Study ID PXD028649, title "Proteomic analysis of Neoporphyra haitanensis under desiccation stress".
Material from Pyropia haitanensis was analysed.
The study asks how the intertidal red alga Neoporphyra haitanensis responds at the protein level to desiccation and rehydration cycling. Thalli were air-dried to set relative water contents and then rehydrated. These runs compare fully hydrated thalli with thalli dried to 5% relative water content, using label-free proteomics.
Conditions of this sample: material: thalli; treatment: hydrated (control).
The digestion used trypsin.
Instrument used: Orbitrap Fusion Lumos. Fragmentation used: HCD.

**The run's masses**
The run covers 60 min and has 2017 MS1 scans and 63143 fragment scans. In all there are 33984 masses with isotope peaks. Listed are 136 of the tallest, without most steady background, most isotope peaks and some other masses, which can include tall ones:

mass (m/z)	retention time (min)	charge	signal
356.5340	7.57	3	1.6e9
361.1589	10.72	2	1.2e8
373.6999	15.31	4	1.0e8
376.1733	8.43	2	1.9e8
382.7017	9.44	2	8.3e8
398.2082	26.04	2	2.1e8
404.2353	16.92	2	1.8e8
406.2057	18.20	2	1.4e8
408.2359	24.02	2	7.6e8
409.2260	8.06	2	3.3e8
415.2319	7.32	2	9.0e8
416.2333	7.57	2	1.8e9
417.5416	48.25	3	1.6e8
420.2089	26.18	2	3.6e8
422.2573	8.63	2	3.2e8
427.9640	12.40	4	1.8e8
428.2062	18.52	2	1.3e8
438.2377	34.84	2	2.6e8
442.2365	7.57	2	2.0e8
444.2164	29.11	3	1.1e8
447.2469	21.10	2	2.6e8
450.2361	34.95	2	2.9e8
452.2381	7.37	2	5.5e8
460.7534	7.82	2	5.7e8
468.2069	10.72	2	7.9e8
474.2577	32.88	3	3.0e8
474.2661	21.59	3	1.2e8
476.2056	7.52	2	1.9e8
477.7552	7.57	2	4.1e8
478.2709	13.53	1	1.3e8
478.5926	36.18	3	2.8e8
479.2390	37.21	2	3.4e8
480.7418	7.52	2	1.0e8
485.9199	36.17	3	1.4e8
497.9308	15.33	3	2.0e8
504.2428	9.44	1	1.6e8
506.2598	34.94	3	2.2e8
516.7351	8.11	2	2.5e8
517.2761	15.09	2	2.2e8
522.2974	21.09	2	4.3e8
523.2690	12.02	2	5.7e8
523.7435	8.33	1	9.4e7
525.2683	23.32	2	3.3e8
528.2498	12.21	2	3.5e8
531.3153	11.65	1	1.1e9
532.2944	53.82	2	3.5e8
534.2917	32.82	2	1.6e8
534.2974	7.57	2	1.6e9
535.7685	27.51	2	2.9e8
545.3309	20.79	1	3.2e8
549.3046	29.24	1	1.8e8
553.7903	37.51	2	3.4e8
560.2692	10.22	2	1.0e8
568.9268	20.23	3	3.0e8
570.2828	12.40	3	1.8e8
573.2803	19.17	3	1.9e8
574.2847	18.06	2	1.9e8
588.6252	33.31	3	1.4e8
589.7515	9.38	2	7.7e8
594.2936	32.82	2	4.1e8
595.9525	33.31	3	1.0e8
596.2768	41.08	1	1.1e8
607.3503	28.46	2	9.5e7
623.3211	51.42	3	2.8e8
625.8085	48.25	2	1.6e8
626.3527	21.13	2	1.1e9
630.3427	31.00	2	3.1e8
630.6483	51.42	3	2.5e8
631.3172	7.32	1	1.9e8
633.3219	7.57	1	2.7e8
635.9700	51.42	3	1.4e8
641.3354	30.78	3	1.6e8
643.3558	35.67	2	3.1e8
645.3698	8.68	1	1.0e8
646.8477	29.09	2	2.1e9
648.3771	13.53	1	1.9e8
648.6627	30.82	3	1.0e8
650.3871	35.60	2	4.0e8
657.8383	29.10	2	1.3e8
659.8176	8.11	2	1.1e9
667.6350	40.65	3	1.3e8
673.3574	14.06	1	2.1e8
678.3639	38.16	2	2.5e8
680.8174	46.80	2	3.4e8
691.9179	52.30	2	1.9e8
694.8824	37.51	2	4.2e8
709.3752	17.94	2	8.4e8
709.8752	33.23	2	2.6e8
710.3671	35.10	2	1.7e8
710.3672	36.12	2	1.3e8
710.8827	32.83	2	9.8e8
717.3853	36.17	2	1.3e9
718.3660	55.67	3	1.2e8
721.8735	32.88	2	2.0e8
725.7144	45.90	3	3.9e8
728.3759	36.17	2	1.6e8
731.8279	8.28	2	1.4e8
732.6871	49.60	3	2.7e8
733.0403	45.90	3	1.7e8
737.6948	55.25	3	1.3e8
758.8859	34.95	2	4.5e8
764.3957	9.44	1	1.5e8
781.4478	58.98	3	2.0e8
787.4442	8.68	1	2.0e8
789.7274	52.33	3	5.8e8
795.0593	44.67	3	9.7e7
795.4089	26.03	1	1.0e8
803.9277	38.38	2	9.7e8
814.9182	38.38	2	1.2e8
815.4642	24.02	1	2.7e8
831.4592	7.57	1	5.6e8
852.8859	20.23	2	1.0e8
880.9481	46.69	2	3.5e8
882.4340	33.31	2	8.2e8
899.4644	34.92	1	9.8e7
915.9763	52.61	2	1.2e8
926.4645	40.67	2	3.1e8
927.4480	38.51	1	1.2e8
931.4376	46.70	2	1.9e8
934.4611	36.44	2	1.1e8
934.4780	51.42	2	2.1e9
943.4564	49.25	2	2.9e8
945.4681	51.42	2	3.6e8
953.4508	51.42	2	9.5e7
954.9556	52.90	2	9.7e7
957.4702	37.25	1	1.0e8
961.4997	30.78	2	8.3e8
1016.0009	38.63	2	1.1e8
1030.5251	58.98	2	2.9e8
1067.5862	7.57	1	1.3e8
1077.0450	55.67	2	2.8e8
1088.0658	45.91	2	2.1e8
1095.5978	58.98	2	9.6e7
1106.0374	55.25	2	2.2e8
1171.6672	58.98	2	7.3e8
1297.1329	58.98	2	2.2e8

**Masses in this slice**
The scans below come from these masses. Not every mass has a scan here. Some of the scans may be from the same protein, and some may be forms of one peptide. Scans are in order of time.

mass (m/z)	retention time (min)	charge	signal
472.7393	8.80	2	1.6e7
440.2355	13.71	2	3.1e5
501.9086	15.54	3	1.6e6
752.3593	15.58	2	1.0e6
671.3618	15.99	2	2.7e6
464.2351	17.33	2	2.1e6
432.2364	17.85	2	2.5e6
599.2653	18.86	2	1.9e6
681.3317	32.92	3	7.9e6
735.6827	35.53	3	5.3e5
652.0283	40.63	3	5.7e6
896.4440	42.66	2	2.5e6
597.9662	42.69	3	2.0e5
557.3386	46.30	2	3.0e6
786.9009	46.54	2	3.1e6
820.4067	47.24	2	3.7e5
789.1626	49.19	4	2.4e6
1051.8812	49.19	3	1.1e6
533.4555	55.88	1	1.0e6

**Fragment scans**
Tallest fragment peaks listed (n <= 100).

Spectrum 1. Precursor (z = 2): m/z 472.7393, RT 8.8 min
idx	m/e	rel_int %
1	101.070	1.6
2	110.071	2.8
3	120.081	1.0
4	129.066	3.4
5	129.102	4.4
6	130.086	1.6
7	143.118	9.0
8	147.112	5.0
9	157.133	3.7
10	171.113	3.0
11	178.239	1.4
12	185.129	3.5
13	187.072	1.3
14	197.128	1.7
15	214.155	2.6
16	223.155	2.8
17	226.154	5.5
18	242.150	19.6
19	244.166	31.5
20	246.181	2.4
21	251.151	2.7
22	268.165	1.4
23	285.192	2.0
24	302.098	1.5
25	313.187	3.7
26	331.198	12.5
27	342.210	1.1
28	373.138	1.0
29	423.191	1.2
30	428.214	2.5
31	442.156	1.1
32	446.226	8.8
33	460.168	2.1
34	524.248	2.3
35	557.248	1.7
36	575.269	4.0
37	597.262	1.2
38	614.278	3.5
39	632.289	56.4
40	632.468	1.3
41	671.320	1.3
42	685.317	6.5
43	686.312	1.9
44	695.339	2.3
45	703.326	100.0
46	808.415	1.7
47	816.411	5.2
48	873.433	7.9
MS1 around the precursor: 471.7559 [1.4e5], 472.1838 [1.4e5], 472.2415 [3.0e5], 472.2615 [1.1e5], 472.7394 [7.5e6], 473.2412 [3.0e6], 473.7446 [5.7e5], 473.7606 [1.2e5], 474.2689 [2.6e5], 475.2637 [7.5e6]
Proposed peptide: AGIAGEDSPK - 99%
Protein: Uncharacterized protein (I4F81_008167, A0ACC3C7A1, Pyropia yezoensis)
Ion assignments:
* 101.070 = a2
* 129.066 = b2
* 129.102 = y1-H2O
* 130.086 = y1-NH3
* 143.118 = int(GI-CO)
* 147.112 = y1
* 157.133 = int(IA-CO)
* 171.113 = int(GI)
* 185.129 = int(IA)
* 187.072 = int(GE)
* 214.155 = a3
* 226.154 = y2-H2O
* 242.150 = b3
* 244.166 = y2
* 285.192 = a4
* 302.098 = int(GED)
* 313.187 = b4
* 331.198 = y3
* 373.138 = int(AGED)
* 428.214 = y4-H2O
* 446.226 = y4
* 575.269 = y5
* 614.278 = b7
* 632.289 = y6
* 685.317 = y7-H2O
* 703.326 = y7
* 816.411 = y8
* 873.433 = y9
Likely interfering peptide: HLSGEFQK, charge 2, m/z 473.24; its peaks: b2 251.151, b5 524.248, b6 671.320, y6 695.339, y7 808.415

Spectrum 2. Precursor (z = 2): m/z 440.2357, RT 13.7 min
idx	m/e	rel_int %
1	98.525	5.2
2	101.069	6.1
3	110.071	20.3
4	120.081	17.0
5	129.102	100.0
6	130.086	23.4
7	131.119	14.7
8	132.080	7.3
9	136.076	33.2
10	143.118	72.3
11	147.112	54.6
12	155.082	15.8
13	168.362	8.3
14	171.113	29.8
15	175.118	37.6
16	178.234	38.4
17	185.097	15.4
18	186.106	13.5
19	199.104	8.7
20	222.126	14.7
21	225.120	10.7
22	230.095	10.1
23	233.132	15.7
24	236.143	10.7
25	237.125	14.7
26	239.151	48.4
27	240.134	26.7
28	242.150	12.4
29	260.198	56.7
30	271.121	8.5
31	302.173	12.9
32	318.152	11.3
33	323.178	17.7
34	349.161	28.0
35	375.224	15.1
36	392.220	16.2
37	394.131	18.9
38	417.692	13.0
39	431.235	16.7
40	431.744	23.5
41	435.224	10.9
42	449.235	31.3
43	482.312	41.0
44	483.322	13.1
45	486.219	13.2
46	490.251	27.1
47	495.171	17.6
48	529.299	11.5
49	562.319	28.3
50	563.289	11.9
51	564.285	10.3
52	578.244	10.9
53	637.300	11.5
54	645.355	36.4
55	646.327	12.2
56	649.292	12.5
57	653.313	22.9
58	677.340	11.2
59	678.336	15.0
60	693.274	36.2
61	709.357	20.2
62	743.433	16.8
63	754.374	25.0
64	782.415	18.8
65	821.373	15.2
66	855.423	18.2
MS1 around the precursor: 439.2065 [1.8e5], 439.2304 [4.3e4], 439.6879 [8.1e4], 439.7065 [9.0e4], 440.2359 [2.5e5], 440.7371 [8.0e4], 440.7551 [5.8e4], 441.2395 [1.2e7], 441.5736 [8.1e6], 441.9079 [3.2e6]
Proposed peptide: GIM[+15.9949]IGTGSK - 99%
Protein: Uncharacterized protein (I4F81_008167, A0ACC3C7A1, Pyropia yezoensis)
Ion assignments:
* 129.102 = y1-H2O
* 130.086 = y1-NH3
* 143.118 = a2
* 147.112 = y1
* 171.113 = b2
* 225.120 = y5²⁺
* 318.152 = b3
* 392.220 = y4
* 431.235 = b4
* 449.235 = y5
* 562.319 = y6
* 645.355 = y7-CH4SO
* 646.327 = b7
* 709.357 = y7

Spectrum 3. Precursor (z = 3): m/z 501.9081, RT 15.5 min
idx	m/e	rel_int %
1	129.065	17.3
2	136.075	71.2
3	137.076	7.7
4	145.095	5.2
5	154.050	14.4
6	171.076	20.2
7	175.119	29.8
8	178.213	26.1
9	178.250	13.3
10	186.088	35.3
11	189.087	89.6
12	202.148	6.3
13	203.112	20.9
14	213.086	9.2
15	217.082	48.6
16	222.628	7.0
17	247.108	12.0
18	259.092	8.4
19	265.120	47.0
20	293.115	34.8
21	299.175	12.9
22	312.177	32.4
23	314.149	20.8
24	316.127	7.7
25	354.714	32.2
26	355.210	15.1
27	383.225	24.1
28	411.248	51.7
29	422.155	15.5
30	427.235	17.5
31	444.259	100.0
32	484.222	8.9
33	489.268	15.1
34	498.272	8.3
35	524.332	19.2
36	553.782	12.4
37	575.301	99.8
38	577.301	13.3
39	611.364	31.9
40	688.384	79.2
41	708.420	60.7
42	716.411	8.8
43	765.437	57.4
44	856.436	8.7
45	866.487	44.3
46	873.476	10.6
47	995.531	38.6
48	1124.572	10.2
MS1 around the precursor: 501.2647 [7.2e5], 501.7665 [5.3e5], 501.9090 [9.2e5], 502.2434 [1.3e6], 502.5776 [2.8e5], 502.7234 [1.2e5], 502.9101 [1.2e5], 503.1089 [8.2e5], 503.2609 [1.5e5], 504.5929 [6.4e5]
Proposed peptide: SEYEETGPSIVHR - 99%
Protein: Uncharacterized protein (I4F81_008167, A0ACC3C7A1, Pyropia yezoensis)
Ion assignments:
* 136.075 = immonium Y
* 175.119 = y1
* 189.087 = a2
* 217.082 = b2
* 259.092 = int(EE)
* 265.120 = int(EY-CO)
* 293.115 = int(EY)
* 312.177 = y2
* 354.714 = y6²⁺
* 383.225 = y7²⁺
* 411.248 = y3
* 422.155 = int(EYE)
* 489.268 = y9-H2O²⁺
* 498.272 = y9²⁺
* 524.332 = y4
* 553.782 = y10-H2O²⁺
* 611.364 = y5
* 708.420 = y6
* 765.437 = y7
* 866.487 = y8
* 995.531 = y9
* 1124.572 = y10

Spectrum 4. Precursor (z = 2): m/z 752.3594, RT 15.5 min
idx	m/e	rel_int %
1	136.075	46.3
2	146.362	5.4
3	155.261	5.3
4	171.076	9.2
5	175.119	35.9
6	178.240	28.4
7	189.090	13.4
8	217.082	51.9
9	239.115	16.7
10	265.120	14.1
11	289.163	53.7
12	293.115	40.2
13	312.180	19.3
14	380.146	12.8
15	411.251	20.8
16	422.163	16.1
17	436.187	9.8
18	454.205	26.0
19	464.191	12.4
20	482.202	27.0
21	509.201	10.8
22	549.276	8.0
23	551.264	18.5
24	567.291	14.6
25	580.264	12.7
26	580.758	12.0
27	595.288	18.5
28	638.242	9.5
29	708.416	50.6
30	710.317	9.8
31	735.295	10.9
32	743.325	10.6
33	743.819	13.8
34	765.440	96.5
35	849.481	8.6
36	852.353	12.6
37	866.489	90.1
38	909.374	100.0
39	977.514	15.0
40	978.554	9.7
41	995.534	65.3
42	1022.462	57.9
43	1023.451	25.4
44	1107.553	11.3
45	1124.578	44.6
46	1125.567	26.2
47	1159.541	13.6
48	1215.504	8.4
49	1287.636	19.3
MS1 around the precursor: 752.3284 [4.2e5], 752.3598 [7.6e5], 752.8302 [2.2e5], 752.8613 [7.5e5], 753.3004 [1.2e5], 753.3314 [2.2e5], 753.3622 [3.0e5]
The same neutral mass as scan 3, in a different charge state and at about the same time. The peaks in common include scan 3's y1, y2, y3, y6, y7, y8, y9 and y10.
Proposed peptide: SEYEETGPSIVHR - 99%
Protein: Uncharacterized protein (I4F81_008167, A0ACC3C7A1, Pyropia yezoensis)
Ion assignments:
* 136.075 = immonium Y
* 175.119 = y1
* 189.090 = a2
* 217.082 = b2
* 265.120 = int(EY-CO)
* 293.115 = int(EY)
* 312.180 = y2
* 380.146 = b3
* 411.251 = y3
* 638.242 = b5
* 708.416 = y6
* 765.440 = y7
* 866.489 = y8
* 977.514 = y9-H2O
* 995.534 = y9
* 1107.553 = y10-NH3
* 1124.578 = y10
* 1287.636 = y11

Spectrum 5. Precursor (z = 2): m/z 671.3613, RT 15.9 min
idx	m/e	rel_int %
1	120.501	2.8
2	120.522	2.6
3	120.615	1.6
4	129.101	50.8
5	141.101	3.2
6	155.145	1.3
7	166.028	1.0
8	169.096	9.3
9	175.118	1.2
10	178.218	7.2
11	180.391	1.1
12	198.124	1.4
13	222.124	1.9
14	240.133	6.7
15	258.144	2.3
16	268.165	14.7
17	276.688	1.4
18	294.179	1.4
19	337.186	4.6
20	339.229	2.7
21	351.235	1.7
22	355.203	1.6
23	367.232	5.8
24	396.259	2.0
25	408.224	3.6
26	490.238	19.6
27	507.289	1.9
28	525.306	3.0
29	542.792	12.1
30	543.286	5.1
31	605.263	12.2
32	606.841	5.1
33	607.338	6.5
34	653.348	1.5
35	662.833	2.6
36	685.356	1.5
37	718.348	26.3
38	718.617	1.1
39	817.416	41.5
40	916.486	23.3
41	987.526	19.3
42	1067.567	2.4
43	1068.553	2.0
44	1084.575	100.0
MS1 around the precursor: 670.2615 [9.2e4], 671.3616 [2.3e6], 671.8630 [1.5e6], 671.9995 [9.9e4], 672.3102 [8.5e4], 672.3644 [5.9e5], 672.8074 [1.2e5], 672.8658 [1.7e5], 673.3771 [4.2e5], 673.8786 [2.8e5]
Proposed peptide: [+42.0106]-SKPAVVIDNGSGR - 98%
Protein: Uncharacterized protein (I4F81_008167, A0ACC3C7A1, Pyropia yezoensis)
Ion assignments:
* 141.101 = int(PA-CO)
* 169.096 = int(PA)
* 175.118 = y1
* 240.133 = b2-H2O
* 258.144 = b2
* 268.165 = int(PAV)
* 337.186 = b3-H2O
* 355.203 = b3
* 367.232 = int(PAVV)
* 396.259 = int(KPAV)
* 408.224 = b4-H2O
* 490.238 = y5
* 507.289 = b5-H2O
* 525.306 = b5
* 542.792 = y11²⁺
* 605.263 = y6
* 606.841 = y12²⁺
* 607.338 = b6-NH3
* 718.348 = y7
* 817.416 = y8
* 916.486 = y9
* 987.526 = y10
* 1084.575 = y11

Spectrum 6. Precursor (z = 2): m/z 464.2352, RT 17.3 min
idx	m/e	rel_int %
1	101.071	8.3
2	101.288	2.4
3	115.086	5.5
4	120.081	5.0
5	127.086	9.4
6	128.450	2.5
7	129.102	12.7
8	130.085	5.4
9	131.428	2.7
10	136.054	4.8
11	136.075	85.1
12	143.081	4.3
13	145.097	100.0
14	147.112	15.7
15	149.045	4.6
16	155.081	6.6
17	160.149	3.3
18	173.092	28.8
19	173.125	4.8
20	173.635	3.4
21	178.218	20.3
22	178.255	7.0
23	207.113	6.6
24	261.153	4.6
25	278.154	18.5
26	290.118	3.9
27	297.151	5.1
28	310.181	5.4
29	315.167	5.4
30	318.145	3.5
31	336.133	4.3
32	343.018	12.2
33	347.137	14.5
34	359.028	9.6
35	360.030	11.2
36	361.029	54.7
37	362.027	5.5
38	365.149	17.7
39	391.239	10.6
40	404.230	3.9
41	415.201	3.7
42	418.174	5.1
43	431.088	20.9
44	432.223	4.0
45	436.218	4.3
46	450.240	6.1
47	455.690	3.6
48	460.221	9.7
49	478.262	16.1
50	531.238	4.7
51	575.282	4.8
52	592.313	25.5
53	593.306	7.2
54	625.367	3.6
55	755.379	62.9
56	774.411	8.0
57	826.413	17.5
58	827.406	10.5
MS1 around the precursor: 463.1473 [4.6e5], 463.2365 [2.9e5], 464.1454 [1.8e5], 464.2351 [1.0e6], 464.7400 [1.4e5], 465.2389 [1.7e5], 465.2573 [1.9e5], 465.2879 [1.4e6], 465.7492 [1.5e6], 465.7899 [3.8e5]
Proposed peptide: TAYNSIMK - 99%
Protein: Uncharacterized protein (I4F81_008167, A0ACC3C7A1, Pyropia yezoensis)
Ion assignments:
* 129.102 = y1-H2O
* 130.085 = y1-NH3
* 136.075 = immonium Y
* 145.097 = a2
* 147.112 = y1
* 155.081 = b2-H2O
* 173.092 = b2
* 278.154 = y2
* 315.167 = int(NSI)
* 318.145 = b3-H2O
* 347.137 = int(YNS-H2O)
* 365.149 = int(YNS)
* 391.239 = y3
* 478.262 = y4
* 575.282 = y5-NH3
* 592.313 = y5
* 755.379 = y6
* 826.413 = y7

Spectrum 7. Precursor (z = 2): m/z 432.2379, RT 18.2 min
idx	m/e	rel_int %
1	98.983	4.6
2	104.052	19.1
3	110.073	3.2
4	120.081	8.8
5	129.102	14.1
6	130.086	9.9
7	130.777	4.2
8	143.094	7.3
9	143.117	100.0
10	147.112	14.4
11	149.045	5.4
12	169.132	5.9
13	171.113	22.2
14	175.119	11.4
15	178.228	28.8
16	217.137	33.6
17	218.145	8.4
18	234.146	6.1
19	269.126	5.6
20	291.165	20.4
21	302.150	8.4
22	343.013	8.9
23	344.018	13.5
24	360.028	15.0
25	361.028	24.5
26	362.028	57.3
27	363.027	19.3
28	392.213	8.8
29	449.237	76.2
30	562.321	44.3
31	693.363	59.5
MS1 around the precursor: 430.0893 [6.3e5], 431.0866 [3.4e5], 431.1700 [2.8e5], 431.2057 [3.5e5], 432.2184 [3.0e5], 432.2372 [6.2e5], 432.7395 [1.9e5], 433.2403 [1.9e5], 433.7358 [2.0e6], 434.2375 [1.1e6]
Against scan 2, this peptide measures about 16.00 Da lighter. Recurring here: that scan's b2, y1, y4, y5 and y6. Moved by the same mass: scan 2's b3 to 302.150, y7 to 693.363.
Proposed peptide: GIMIGTGSK - 99%
Protein: Uncharacterized protein (I4F81_008167, A0ACC3C7A1, Pyropia yezoensis)
Ion assignments:
* 104.052 = immonium M
* 129.102 = y1-H2O
* 130.086 = y1-NH3
* 143.117 = a2
* 147.112 = y1
* 171.113 = b2
* 234.146 = y2
* 291.165 = y3
* 302.150 = b3
* 392.213 = y4
* 449.237 = y5
* 562.321 = y6
* 693.363 = y7

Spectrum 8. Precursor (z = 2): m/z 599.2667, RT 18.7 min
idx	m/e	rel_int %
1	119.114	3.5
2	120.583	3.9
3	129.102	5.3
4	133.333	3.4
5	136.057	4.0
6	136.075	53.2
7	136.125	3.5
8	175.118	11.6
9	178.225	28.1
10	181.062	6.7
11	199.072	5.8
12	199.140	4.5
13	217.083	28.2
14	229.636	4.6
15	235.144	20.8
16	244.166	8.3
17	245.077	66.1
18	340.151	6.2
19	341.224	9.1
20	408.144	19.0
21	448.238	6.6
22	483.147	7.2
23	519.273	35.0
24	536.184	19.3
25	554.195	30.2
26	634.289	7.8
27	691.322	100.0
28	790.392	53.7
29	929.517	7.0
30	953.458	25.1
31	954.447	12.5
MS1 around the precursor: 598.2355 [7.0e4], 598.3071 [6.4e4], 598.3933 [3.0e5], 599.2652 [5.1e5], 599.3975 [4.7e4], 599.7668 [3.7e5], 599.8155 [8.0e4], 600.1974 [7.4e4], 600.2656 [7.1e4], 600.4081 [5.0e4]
Proposed peptide: DEYVGDAAMAR - 99%
Protein: Uncharacterized protein (I4F81_008167, A0ACC3C7A1, Pyropia yezoensis)
Ion assignments:
* 136.075 = immonium Y
* 175.118 = y1
* 217.083 = a2
* 245.077 = b2
* 408.144 = b3
* 448.238 = y4
* 519.273 = y5
* 691.322 = y7
* 790.392 = y8
* 953.458 = y9

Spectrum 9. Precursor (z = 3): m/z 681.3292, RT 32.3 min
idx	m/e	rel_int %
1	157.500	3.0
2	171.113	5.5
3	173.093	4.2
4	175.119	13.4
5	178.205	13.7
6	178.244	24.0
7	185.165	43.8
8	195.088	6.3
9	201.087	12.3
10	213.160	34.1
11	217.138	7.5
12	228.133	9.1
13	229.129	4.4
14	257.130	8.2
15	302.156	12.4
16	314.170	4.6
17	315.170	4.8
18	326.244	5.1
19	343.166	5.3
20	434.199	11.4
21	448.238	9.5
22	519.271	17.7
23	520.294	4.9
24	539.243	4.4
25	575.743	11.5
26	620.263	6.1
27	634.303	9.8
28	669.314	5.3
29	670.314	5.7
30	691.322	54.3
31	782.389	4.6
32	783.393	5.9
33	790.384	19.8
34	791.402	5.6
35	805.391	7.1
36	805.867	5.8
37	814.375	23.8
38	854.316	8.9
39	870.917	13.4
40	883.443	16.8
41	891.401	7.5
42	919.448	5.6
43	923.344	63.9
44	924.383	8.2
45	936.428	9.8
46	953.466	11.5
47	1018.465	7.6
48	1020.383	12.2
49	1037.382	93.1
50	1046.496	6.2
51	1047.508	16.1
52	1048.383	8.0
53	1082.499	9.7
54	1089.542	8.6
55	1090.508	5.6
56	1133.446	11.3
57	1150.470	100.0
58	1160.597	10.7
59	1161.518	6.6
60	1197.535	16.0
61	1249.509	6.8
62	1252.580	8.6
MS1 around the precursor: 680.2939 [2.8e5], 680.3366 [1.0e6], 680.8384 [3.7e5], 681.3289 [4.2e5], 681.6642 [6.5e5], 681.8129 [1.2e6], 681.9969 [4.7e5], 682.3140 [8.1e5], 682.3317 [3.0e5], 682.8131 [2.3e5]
Relative to scan 8, the neutral mass is about 844.45 Da heavier. Recurring here: that scan's y1, y4, y5, y7, y8 and y9. Moved by the same mass: scan 8's b2 to 1089.542 (b11 here), b3 to 1252.580 (b12 here).
Proposed peptide: GIMIGTGSKDEYVGDAAMAR - 99%
Protein: Uncharacterized protein (I4F81_008167, A0ACC3C7A1, Pyropia yezoensis)
Ion assignments:
* 171.113 = b2
* 175.119 = y1
* 229.129 = y2-NH3
* 302.156 = b3
* 448.238 = y4
* 519.271 = y5
* 634.303 = y6
* 691.322 = y7
* 790.384 = y8
* 805.867 = y16-NH3²⁺
* 814.375 = y16²⁺
* 870.917 = y17²⁺
* 936.428 = y18²⁺
* 953.466 = y9
* 1082.499 = y10
* 1089.542 = b11
* 1197.535 = y11
* 1252.580 = b12

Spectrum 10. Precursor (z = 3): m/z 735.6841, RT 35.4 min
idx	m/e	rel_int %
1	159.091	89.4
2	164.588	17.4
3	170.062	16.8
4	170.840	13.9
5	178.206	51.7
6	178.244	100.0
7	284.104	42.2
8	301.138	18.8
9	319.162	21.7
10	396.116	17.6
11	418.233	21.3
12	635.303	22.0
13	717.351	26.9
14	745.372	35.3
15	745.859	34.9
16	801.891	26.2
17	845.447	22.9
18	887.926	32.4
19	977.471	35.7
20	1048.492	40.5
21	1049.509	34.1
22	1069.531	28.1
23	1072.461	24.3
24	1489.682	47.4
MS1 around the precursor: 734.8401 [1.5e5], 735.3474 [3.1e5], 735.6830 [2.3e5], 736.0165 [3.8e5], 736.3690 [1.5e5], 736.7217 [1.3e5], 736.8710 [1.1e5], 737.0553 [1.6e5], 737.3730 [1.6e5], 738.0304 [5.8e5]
Proposed peptide: WNEATIGYAESHDQALVGDK isolated at M+1 - 90%
Protein: Uncharacterized protein (I4F81_005674, A0ACC3BZK8, Pyropia yezoensis)
Ion assignments:
* 159.091 = immonium W
* 284.104 = b2-NH3
* 319.162 = y3
* 418.233 = y4
* 635.303 = y12²⁺
* 801.891 = y15²⁺
* 845.447 = y8
* 887.926 = y17²⁺
* 1069.531 = y10
* 1489.682 = y14

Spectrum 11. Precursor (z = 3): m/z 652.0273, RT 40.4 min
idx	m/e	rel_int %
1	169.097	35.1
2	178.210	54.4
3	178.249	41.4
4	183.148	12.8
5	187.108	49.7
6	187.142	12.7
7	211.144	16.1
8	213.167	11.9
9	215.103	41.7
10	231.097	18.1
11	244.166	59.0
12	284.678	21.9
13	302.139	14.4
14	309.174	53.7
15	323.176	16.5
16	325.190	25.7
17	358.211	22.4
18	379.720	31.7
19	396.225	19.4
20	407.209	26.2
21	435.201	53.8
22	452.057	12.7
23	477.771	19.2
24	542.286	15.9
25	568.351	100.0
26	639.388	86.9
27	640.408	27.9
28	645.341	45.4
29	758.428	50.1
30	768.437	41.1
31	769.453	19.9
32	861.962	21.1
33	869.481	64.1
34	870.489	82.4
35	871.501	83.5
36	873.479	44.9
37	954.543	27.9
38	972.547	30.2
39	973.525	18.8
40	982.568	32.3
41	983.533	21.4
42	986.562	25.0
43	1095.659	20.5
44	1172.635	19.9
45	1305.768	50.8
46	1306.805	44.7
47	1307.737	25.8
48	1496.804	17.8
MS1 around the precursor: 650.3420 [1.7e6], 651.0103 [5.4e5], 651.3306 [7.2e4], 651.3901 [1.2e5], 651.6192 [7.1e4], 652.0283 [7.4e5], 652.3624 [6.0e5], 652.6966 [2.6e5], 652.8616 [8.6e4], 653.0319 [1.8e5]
Proposed peptide: VDPAEHPILLTEAPLNPK - 99%
Protein: Uncharacterized protein (I4F81_008167, A0ACC3C7A1, Pyropia yezoensis)
Ion assignments:
* 169.097 = int(PA)
* 187.108 = a2
* 211.144 = int(PI)
* 215.103 = b2
* 244.166 = y2
* 284.678 = y5²⁺
* 302.139 = int(TEA)
* 325.190 = int(PLN)
* 358.211 = y3
* 396.225 = int(APLN)
* 435.201 = int(PAEH)
* 568.351 = y5
* 639.388 = y6
* 645.341 = int(PAEHPI)
* 768.437 = y7
* 861.962 = y16-NH3²⁺
* 869.481 = y8
* 870.489 = y16²⁺
* 982.568 = y9
* 1095.659 = y10
* 1305.768 = y12

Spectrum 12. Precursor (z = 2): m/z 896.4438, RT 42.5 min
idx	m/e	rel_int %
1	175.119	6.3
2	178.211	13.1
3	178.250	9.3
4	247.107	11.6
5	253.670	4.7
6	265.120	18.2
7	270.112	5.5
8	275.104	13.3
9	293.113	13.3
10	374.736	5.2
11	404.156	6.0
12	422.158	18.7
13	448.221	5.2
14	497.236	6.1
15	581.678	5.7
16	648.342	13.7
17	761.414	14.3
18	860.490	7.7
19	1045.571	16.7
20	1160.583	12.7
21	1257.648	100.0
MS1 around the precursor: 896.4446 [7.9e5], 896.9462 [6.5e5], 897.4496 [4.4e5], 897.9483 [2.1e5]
Proposed peptide: EYELPDGQVITVGSER - 99%
Protein: Uncharacterized protein (I4F81_008167, A0ACC3C7A1, Pyropia yezoensis)
Ion assignments:
* 175.119 = y1
* 265.120 = a2
* 270.112 = int(PDG)
* 275.104 = b2-H2O
* 293.113 = b2
* 422.158 = b3
* 448.221 = y4
* 497.236 = int(PDGQV)
* 648.342 = y6
* 761.414 = y7
* 860.490 = y8
* 1045.571 = y10
* 1160.583 = y11
* 1257.648 = y12

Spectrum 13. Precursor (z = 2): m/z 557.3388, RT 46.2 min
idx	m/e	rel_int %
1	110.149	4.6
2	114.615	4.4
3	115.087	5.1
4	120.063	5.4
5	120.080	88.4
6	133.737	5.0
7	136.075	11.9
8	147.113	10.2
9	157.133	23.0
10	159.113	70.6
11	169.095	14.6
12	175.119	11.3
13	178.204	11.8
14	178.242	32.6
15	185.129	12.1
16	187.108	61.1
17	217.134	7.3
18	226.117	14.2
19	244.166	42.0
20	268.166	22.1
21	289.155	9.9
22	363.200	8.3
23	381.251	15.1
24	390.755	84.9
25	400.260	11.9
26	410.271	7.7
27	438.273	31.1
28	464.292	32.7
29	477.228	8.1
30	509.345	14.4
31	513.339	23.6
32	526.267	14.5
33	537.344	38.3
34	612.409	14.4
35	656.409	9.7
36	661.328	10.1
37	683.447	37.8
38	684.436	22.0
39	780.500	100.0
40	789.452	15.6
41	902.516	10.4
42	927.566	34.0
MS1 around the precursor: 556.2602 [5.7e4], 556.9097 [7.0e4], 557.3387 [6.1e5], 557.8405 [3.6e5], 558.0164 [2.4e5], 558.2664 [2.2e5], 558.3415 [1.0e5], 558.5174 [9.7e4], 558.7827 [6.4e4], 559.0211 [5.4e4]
Proposed peptide: SVFPAVIGVPK - 99%
Protein: Uncharacterized protein (I4F81_008167, A0ACC3C7A1, Pyropia yezoensis)
Ion assignments:
* 120.080 = immonium F
* 147.113 = y1
* 159.113 = a2
* 169.095 = b2-H2O
* 187.108 = b2
* 244.166 = y2
* 268.166 = int(PAV)
* 381.251 = int(PAVI)
* 390.755 = y8²⁺
* 400.260 = y4
* 438.273 = int(PAVIG)
* 464.292 = y9²⁺
* 513.339 = y5
* 537.344 = int(PAVIGV)
* 612.409 = y6
* 683.447 = y7
* 780.500 = y8
* 927.566 = y9

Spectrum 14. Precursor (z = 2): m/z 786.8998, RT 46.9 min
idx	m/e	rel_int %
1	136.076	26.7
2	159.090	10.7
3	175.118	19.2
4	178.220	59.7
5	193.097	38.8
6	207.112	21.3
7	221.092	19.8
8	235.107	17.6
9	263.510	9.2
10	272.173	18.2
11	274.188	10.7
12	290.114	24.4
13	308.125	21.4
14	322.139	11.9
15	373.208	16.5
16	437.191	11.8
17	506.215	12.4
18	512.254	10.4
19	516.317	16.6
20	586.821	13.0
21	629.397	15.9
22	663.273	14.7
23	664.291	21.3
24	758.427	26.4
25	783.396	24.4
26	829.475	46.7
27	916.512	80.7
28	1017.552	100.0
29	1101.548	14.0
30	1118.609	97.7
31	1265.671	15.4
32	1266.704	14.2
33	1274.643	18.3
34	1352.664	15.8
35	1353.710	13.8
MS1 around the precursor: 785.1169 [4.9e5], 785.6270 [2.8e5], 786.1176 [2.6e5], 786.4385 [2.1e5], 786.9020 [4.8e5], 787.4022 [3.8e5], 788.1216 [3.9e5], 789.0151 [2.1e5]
Proposed peptide: GYSFTTSAELEIVR - 99%
Protein: Uncharacterized protein (I4F81_008167, A0ACC3C7A1, Pyropia yezoensis)
Ion assignments:
* 136.076 = immonium Y
* 175.118 = y1
* 193.097 = a2
* 207.112 = int(SF-CO)
* 221.092 = b2
* 235.107 = int(SF)
* 274.188 = y2
* 290.114 = b3-H2O
* 308.125 = b3
* 437.191 = b4-H2O
* 516.317 = y4
* 629.397 = y5
* 758.427 = y6
* 829.475 = y7
* 916.512 = y8
* 1017.552 = y9
* 1118.609 = y10
* 1265.671 = y11

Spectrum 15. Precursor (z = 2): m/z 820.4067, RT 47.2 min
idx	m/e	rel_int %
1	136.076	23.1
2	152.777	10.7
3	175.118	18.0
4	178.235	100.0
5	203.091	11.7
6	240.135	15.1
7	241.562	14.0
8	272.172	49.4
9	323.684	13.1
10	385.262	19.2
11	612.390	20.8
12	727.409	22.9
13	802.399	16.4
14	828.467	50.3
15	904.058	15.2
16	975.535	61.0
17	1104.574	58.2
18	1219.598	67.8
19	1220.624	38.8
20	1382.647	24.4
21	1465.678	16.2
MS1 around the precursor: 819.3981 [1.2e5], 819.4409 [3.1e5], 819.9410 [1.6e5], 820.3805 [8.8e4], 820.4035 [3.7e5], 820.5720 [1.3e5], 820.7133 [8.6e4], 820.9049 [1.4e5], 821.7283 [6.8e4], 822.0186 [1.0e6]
Proposed peptide: VGTYDEFTDNILPR - 99%
Protein: Uncharacterized protein (I4F81_005674, A0ACC3BZK8, Pyropia yezoensis)
Ion assignments:
* 136.076 = immonium Y
* 175.118 = y1
* 240.135 = b3-H2O
* 272.172 = y2
* 385.262 = y3
* 612.390 = y5
* 727.409 = y6
* 828.467 = y7
* 975.535 = y8
* 1104.574 = y9
* 1219.598 = y10
* 1382.647 = y11
* 1465.678 = b13

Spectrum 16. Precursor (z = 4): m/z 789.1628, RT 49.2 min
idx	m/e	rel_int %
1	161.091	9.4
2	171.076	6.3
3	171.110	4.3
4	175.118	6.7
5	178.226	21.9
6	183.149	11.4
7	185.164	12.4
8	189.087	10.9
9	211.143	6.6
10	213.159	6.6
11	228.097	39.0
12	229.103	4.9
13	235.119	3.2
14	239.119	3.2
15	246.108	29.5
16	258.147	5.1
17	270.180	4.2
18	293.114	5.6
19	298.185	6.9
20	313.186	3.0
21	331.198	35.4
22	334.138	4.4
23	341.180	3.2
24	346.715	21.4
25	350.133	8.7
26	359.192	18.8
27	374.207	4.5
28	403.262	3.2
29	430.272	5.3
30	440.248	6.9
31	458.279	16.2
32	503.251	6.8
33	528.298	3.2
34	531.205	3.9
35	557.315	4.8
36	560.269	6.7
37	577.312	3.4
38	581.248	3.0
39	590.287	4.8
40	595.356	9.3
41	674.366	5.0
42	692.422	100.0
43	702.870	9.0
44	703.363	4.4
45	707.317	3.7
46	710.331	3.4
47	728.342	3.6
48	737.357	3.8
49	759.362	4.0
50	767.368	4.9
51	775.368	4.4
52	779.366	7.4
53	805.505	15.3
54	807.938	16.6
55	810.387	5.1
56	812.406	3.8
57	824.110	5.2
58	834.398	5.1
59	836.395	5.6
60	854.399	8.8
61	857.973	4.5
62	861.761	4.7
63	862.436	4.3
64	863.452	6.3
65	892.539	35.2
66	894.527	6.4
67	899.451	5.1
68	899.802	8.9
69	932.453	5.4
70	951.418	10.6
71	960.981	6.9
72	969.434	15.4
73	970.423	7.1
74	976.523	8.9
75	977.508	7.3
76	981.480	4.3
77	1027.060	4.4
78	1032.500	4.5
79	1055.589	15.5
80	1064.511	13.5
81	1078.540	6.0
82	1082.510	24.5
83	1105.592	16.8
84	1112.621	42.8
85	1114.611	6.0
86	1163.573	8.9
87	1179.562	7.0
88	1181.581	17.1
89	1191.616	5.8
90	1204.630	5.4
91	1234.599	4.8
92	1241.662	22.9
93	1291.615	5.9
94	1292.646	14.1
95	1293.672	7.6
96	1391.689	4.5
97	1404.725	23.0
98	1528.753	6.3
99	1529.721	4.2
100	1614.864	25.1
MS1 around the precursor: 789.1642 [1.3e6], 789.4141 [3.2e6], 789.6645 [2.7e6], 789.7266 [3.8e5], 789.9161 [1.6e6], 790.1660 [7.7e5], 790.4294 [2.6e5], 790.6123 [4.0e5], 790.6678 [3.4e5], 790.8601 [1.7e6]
Proposed peptide: TSGIVLDSGDGVTHTVPIYEGYSLPHAVLR - 99%
Protein: Uncharacterized protein (I4F81_008167, A0ACC3C7A1, Pyropia yezoensis)
Ion assignments:
* 161.091 = a2
* 171.076 = b2-H2O
* 175.118 = y1
* 183.149 = int(PI-CO)
* 185.164 = int(IV-CO)
* 189.087 = b2
* 211.143 = int(PI)
* 213.159 = int(IV)
* 228.097 = b3-H2O
* 229.103 = b3-H2O M+1
* 235.119 = int(PH)
* 246.108 = b3
* 258.147 = int(SGI)
* 270.180 = int(GIV)
* 293.114 = int(YE)
* 298.185 = y5²⁺
* 331.198 = a4
* 341.180 = b4-H2O
* 346.715 = y6²⁺
* 350.133 = int(YEG)
* 359.192 = b4
* 374.207 = int(PIY)
* 403.262 = y7²⁺
* 440.248 = b5-H2O
* 503.251 = int(PIYE)
* 528.298 = y9²⁺
* 560.269 = int(PIYEG)
* 595.356 = y5
* 692.422 = y6
* 702.870 = y12²⁺
* 805.505 = y7
* 807.938 = y14²⁺
* 812.406 = b9-H2O
* 861.761 = y24³⁺
* 892.539 = y8
* 899.451 = b26³⁺
* 976.523 = y17²⁺
* 1027.060 = y18²⁺
* 1055.589 = y9
* 1112.621 = y10
* 1241.662 = y11
* 1404.725 = y12
* 1614.864 = y14

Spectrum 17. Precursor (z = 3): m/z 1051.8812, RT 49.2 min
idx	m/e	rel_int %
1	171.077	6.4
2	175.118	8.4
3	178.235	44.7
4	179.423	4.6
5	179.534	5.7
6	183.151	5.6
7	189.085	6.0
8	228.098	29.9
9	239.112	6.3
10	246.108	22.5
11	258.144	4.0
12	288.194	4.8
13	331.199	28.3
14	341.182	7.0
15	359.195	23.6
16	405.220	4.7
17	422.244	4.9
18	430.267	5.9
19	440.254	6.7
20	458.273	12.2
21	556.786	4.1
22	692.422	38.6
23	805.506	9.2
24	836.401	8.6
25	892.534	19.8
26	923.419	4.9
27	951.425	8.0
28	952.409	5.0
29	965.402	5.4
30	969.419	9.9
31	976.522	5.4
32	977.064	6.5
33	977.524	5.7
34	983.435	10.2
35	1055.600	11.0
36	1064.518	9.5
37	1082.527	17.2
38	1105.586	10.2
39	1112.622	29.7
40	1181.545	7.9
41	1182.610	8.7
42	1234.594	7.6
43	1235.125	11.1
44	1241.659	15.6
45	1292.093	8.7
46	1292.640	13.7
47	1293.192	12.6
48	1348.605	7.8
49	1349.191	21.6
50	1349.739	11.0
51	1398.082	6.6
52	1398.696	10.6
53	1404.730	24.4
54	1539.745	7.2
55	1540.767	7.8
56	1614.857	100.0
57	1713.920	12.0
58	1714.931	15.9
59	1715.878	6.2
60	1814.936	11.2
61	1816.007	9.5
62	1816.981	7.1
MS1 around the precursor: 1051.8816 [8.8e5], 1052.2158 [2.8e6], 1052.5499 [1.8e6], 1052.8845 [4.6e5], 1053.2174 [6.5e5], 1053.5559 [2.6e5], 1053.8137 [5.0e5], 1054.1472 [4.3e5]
Same neutral mass as scan 16, at another charge and at about the same time. Shared peaks include scan 16's y7, y8, y9, y10, y11, y12, y14 and y17²⁺.
Proposed peptide: TSGIVLDSGDGVTHTVPIYEGYSLPHAVLR - 90%
Protein: Uncharacterized protein (I4F81_008167, A0ACC3C7A1, Pyropia yezoensis)
Ion assignments:
* 171.077 = b2-H2O
* 175.118 = y1
* 189.085 = b2
* 228.098 = b3-H2O
* 239.112 = int(TH)
* 246.108 = b3
* 258.144 = int(SGI)
* 331.199 = a4
* 341.182 = b4-H2O
* 359.195 = b4
* 440.254 = b5-H2O
* 692.422 = y6
* 805.506 = y7
* 892.534 = y8
* 976.522 = y17²⁺
* 1055.600 = y9
* 1112.622 = y10
* 1182.610 = y22-NH3²⁺
* 1241.659 = y11
* 1404.730 = y12
* 1539.745 = b16
* 1614.857 = y14
* 1713.920 = y15
* 1714.931 = y15 M+1

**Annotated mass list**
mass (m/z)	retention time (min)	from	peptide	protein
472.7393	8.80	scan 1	AGIAGEDSPK	Uncharacterized protein (A0ACC3C7A1)
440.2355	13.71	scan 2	GIM[+15.9949]IGTGSK	Uncharacterized protein (A0ACC3C7A1)
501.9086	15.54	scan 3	SEYEETGPSIVHR	Uncharacterized protein (A0ACC3C7A1)
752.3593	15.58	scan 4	SEYEETGPSIVHR	Uncharacterized protein (A0ACC3C7A1)
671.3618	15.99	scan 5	[+42.0106]-SKPAVVIDNGSGR	Uncharacterized protein (A0ACC3C7A1)
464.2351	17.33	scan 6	TAYNSIMK	Uncharacterized protein (A0ACC3C7A1)
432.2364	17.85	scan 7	GIMIGTGSK	Uncharacterized protein (A0ACC3C7A1)
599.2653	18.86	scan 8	DEYVGDAAMAR	Uncharacterized protein (A0ACC3C7A1)
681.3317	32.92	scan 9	GIMIGTGSKDEYVGDAAMAR	Uncharacterized protein (A0ACC3C7A1)
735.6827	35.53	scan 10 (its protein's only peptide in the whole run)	WNEATIGYAESHDQALVGDK isolated at M+1	Uncharacterized protein (A0ACC3BZK8) (rests on one peptide)
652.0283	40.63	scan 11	VDPAEHPILLTEAPLNPK	Uncharacterized protein (A0ACC3C7A1)
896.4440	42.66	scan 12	EYELPDGQVITVGSER	Uncharacterized protein (A0ACC3C7A1)
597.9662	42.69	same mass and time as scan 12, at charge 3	EYELPDGQVITVGSER	Uncharacterized protein (A0ACC3C7A1)
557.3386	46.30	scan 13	SVFPAVIGVPK	Uncharacterized protein (A0ACC3C7A1)
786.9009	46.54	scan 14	GYSFTTSAELEIVR	Uncharacterized protein (A0ACC3C7A1)
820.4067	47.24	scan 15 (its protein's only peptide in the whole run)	VGTYDEFTDNILPR	Uncharacterized protein (A0ACC3BZK8) (rests on one peptide)
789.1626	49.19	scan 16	TSGIVLDSGDGVTHTVPIYEGYSLPHAVLR	Uncharacterized protein (A0ACC3C7A1)
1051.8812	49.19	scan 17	TSGIVLDSGDGVTHTVPIYEGYSLPHAVLR	Uncharacterized protein (A0ACC3C7A1)
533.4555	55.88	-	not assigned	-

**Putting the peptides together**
- Scans 1, 2, 3, 4, 5, 6, 7, 8, 9, 11, 12, 13, 14, 16 and 17: 12 peptides of Uncharacterized protein (I4F81_008167, A0ACC3C7A1, Pyropia yezoensis). These scans cover residues 2-14, 17-37, 40-59, 94-111, 146-175, 195-208, 237-252, 275-282 and 358-370 of its 373 residues.
- Scans 10 and 15: 2 peptides of Uncharacterized protein (I4F81_005674, A0ACC3BZK8, Pyropia yezoensis). These scans cover residues 204-217 and 461-480 of its 755 residues.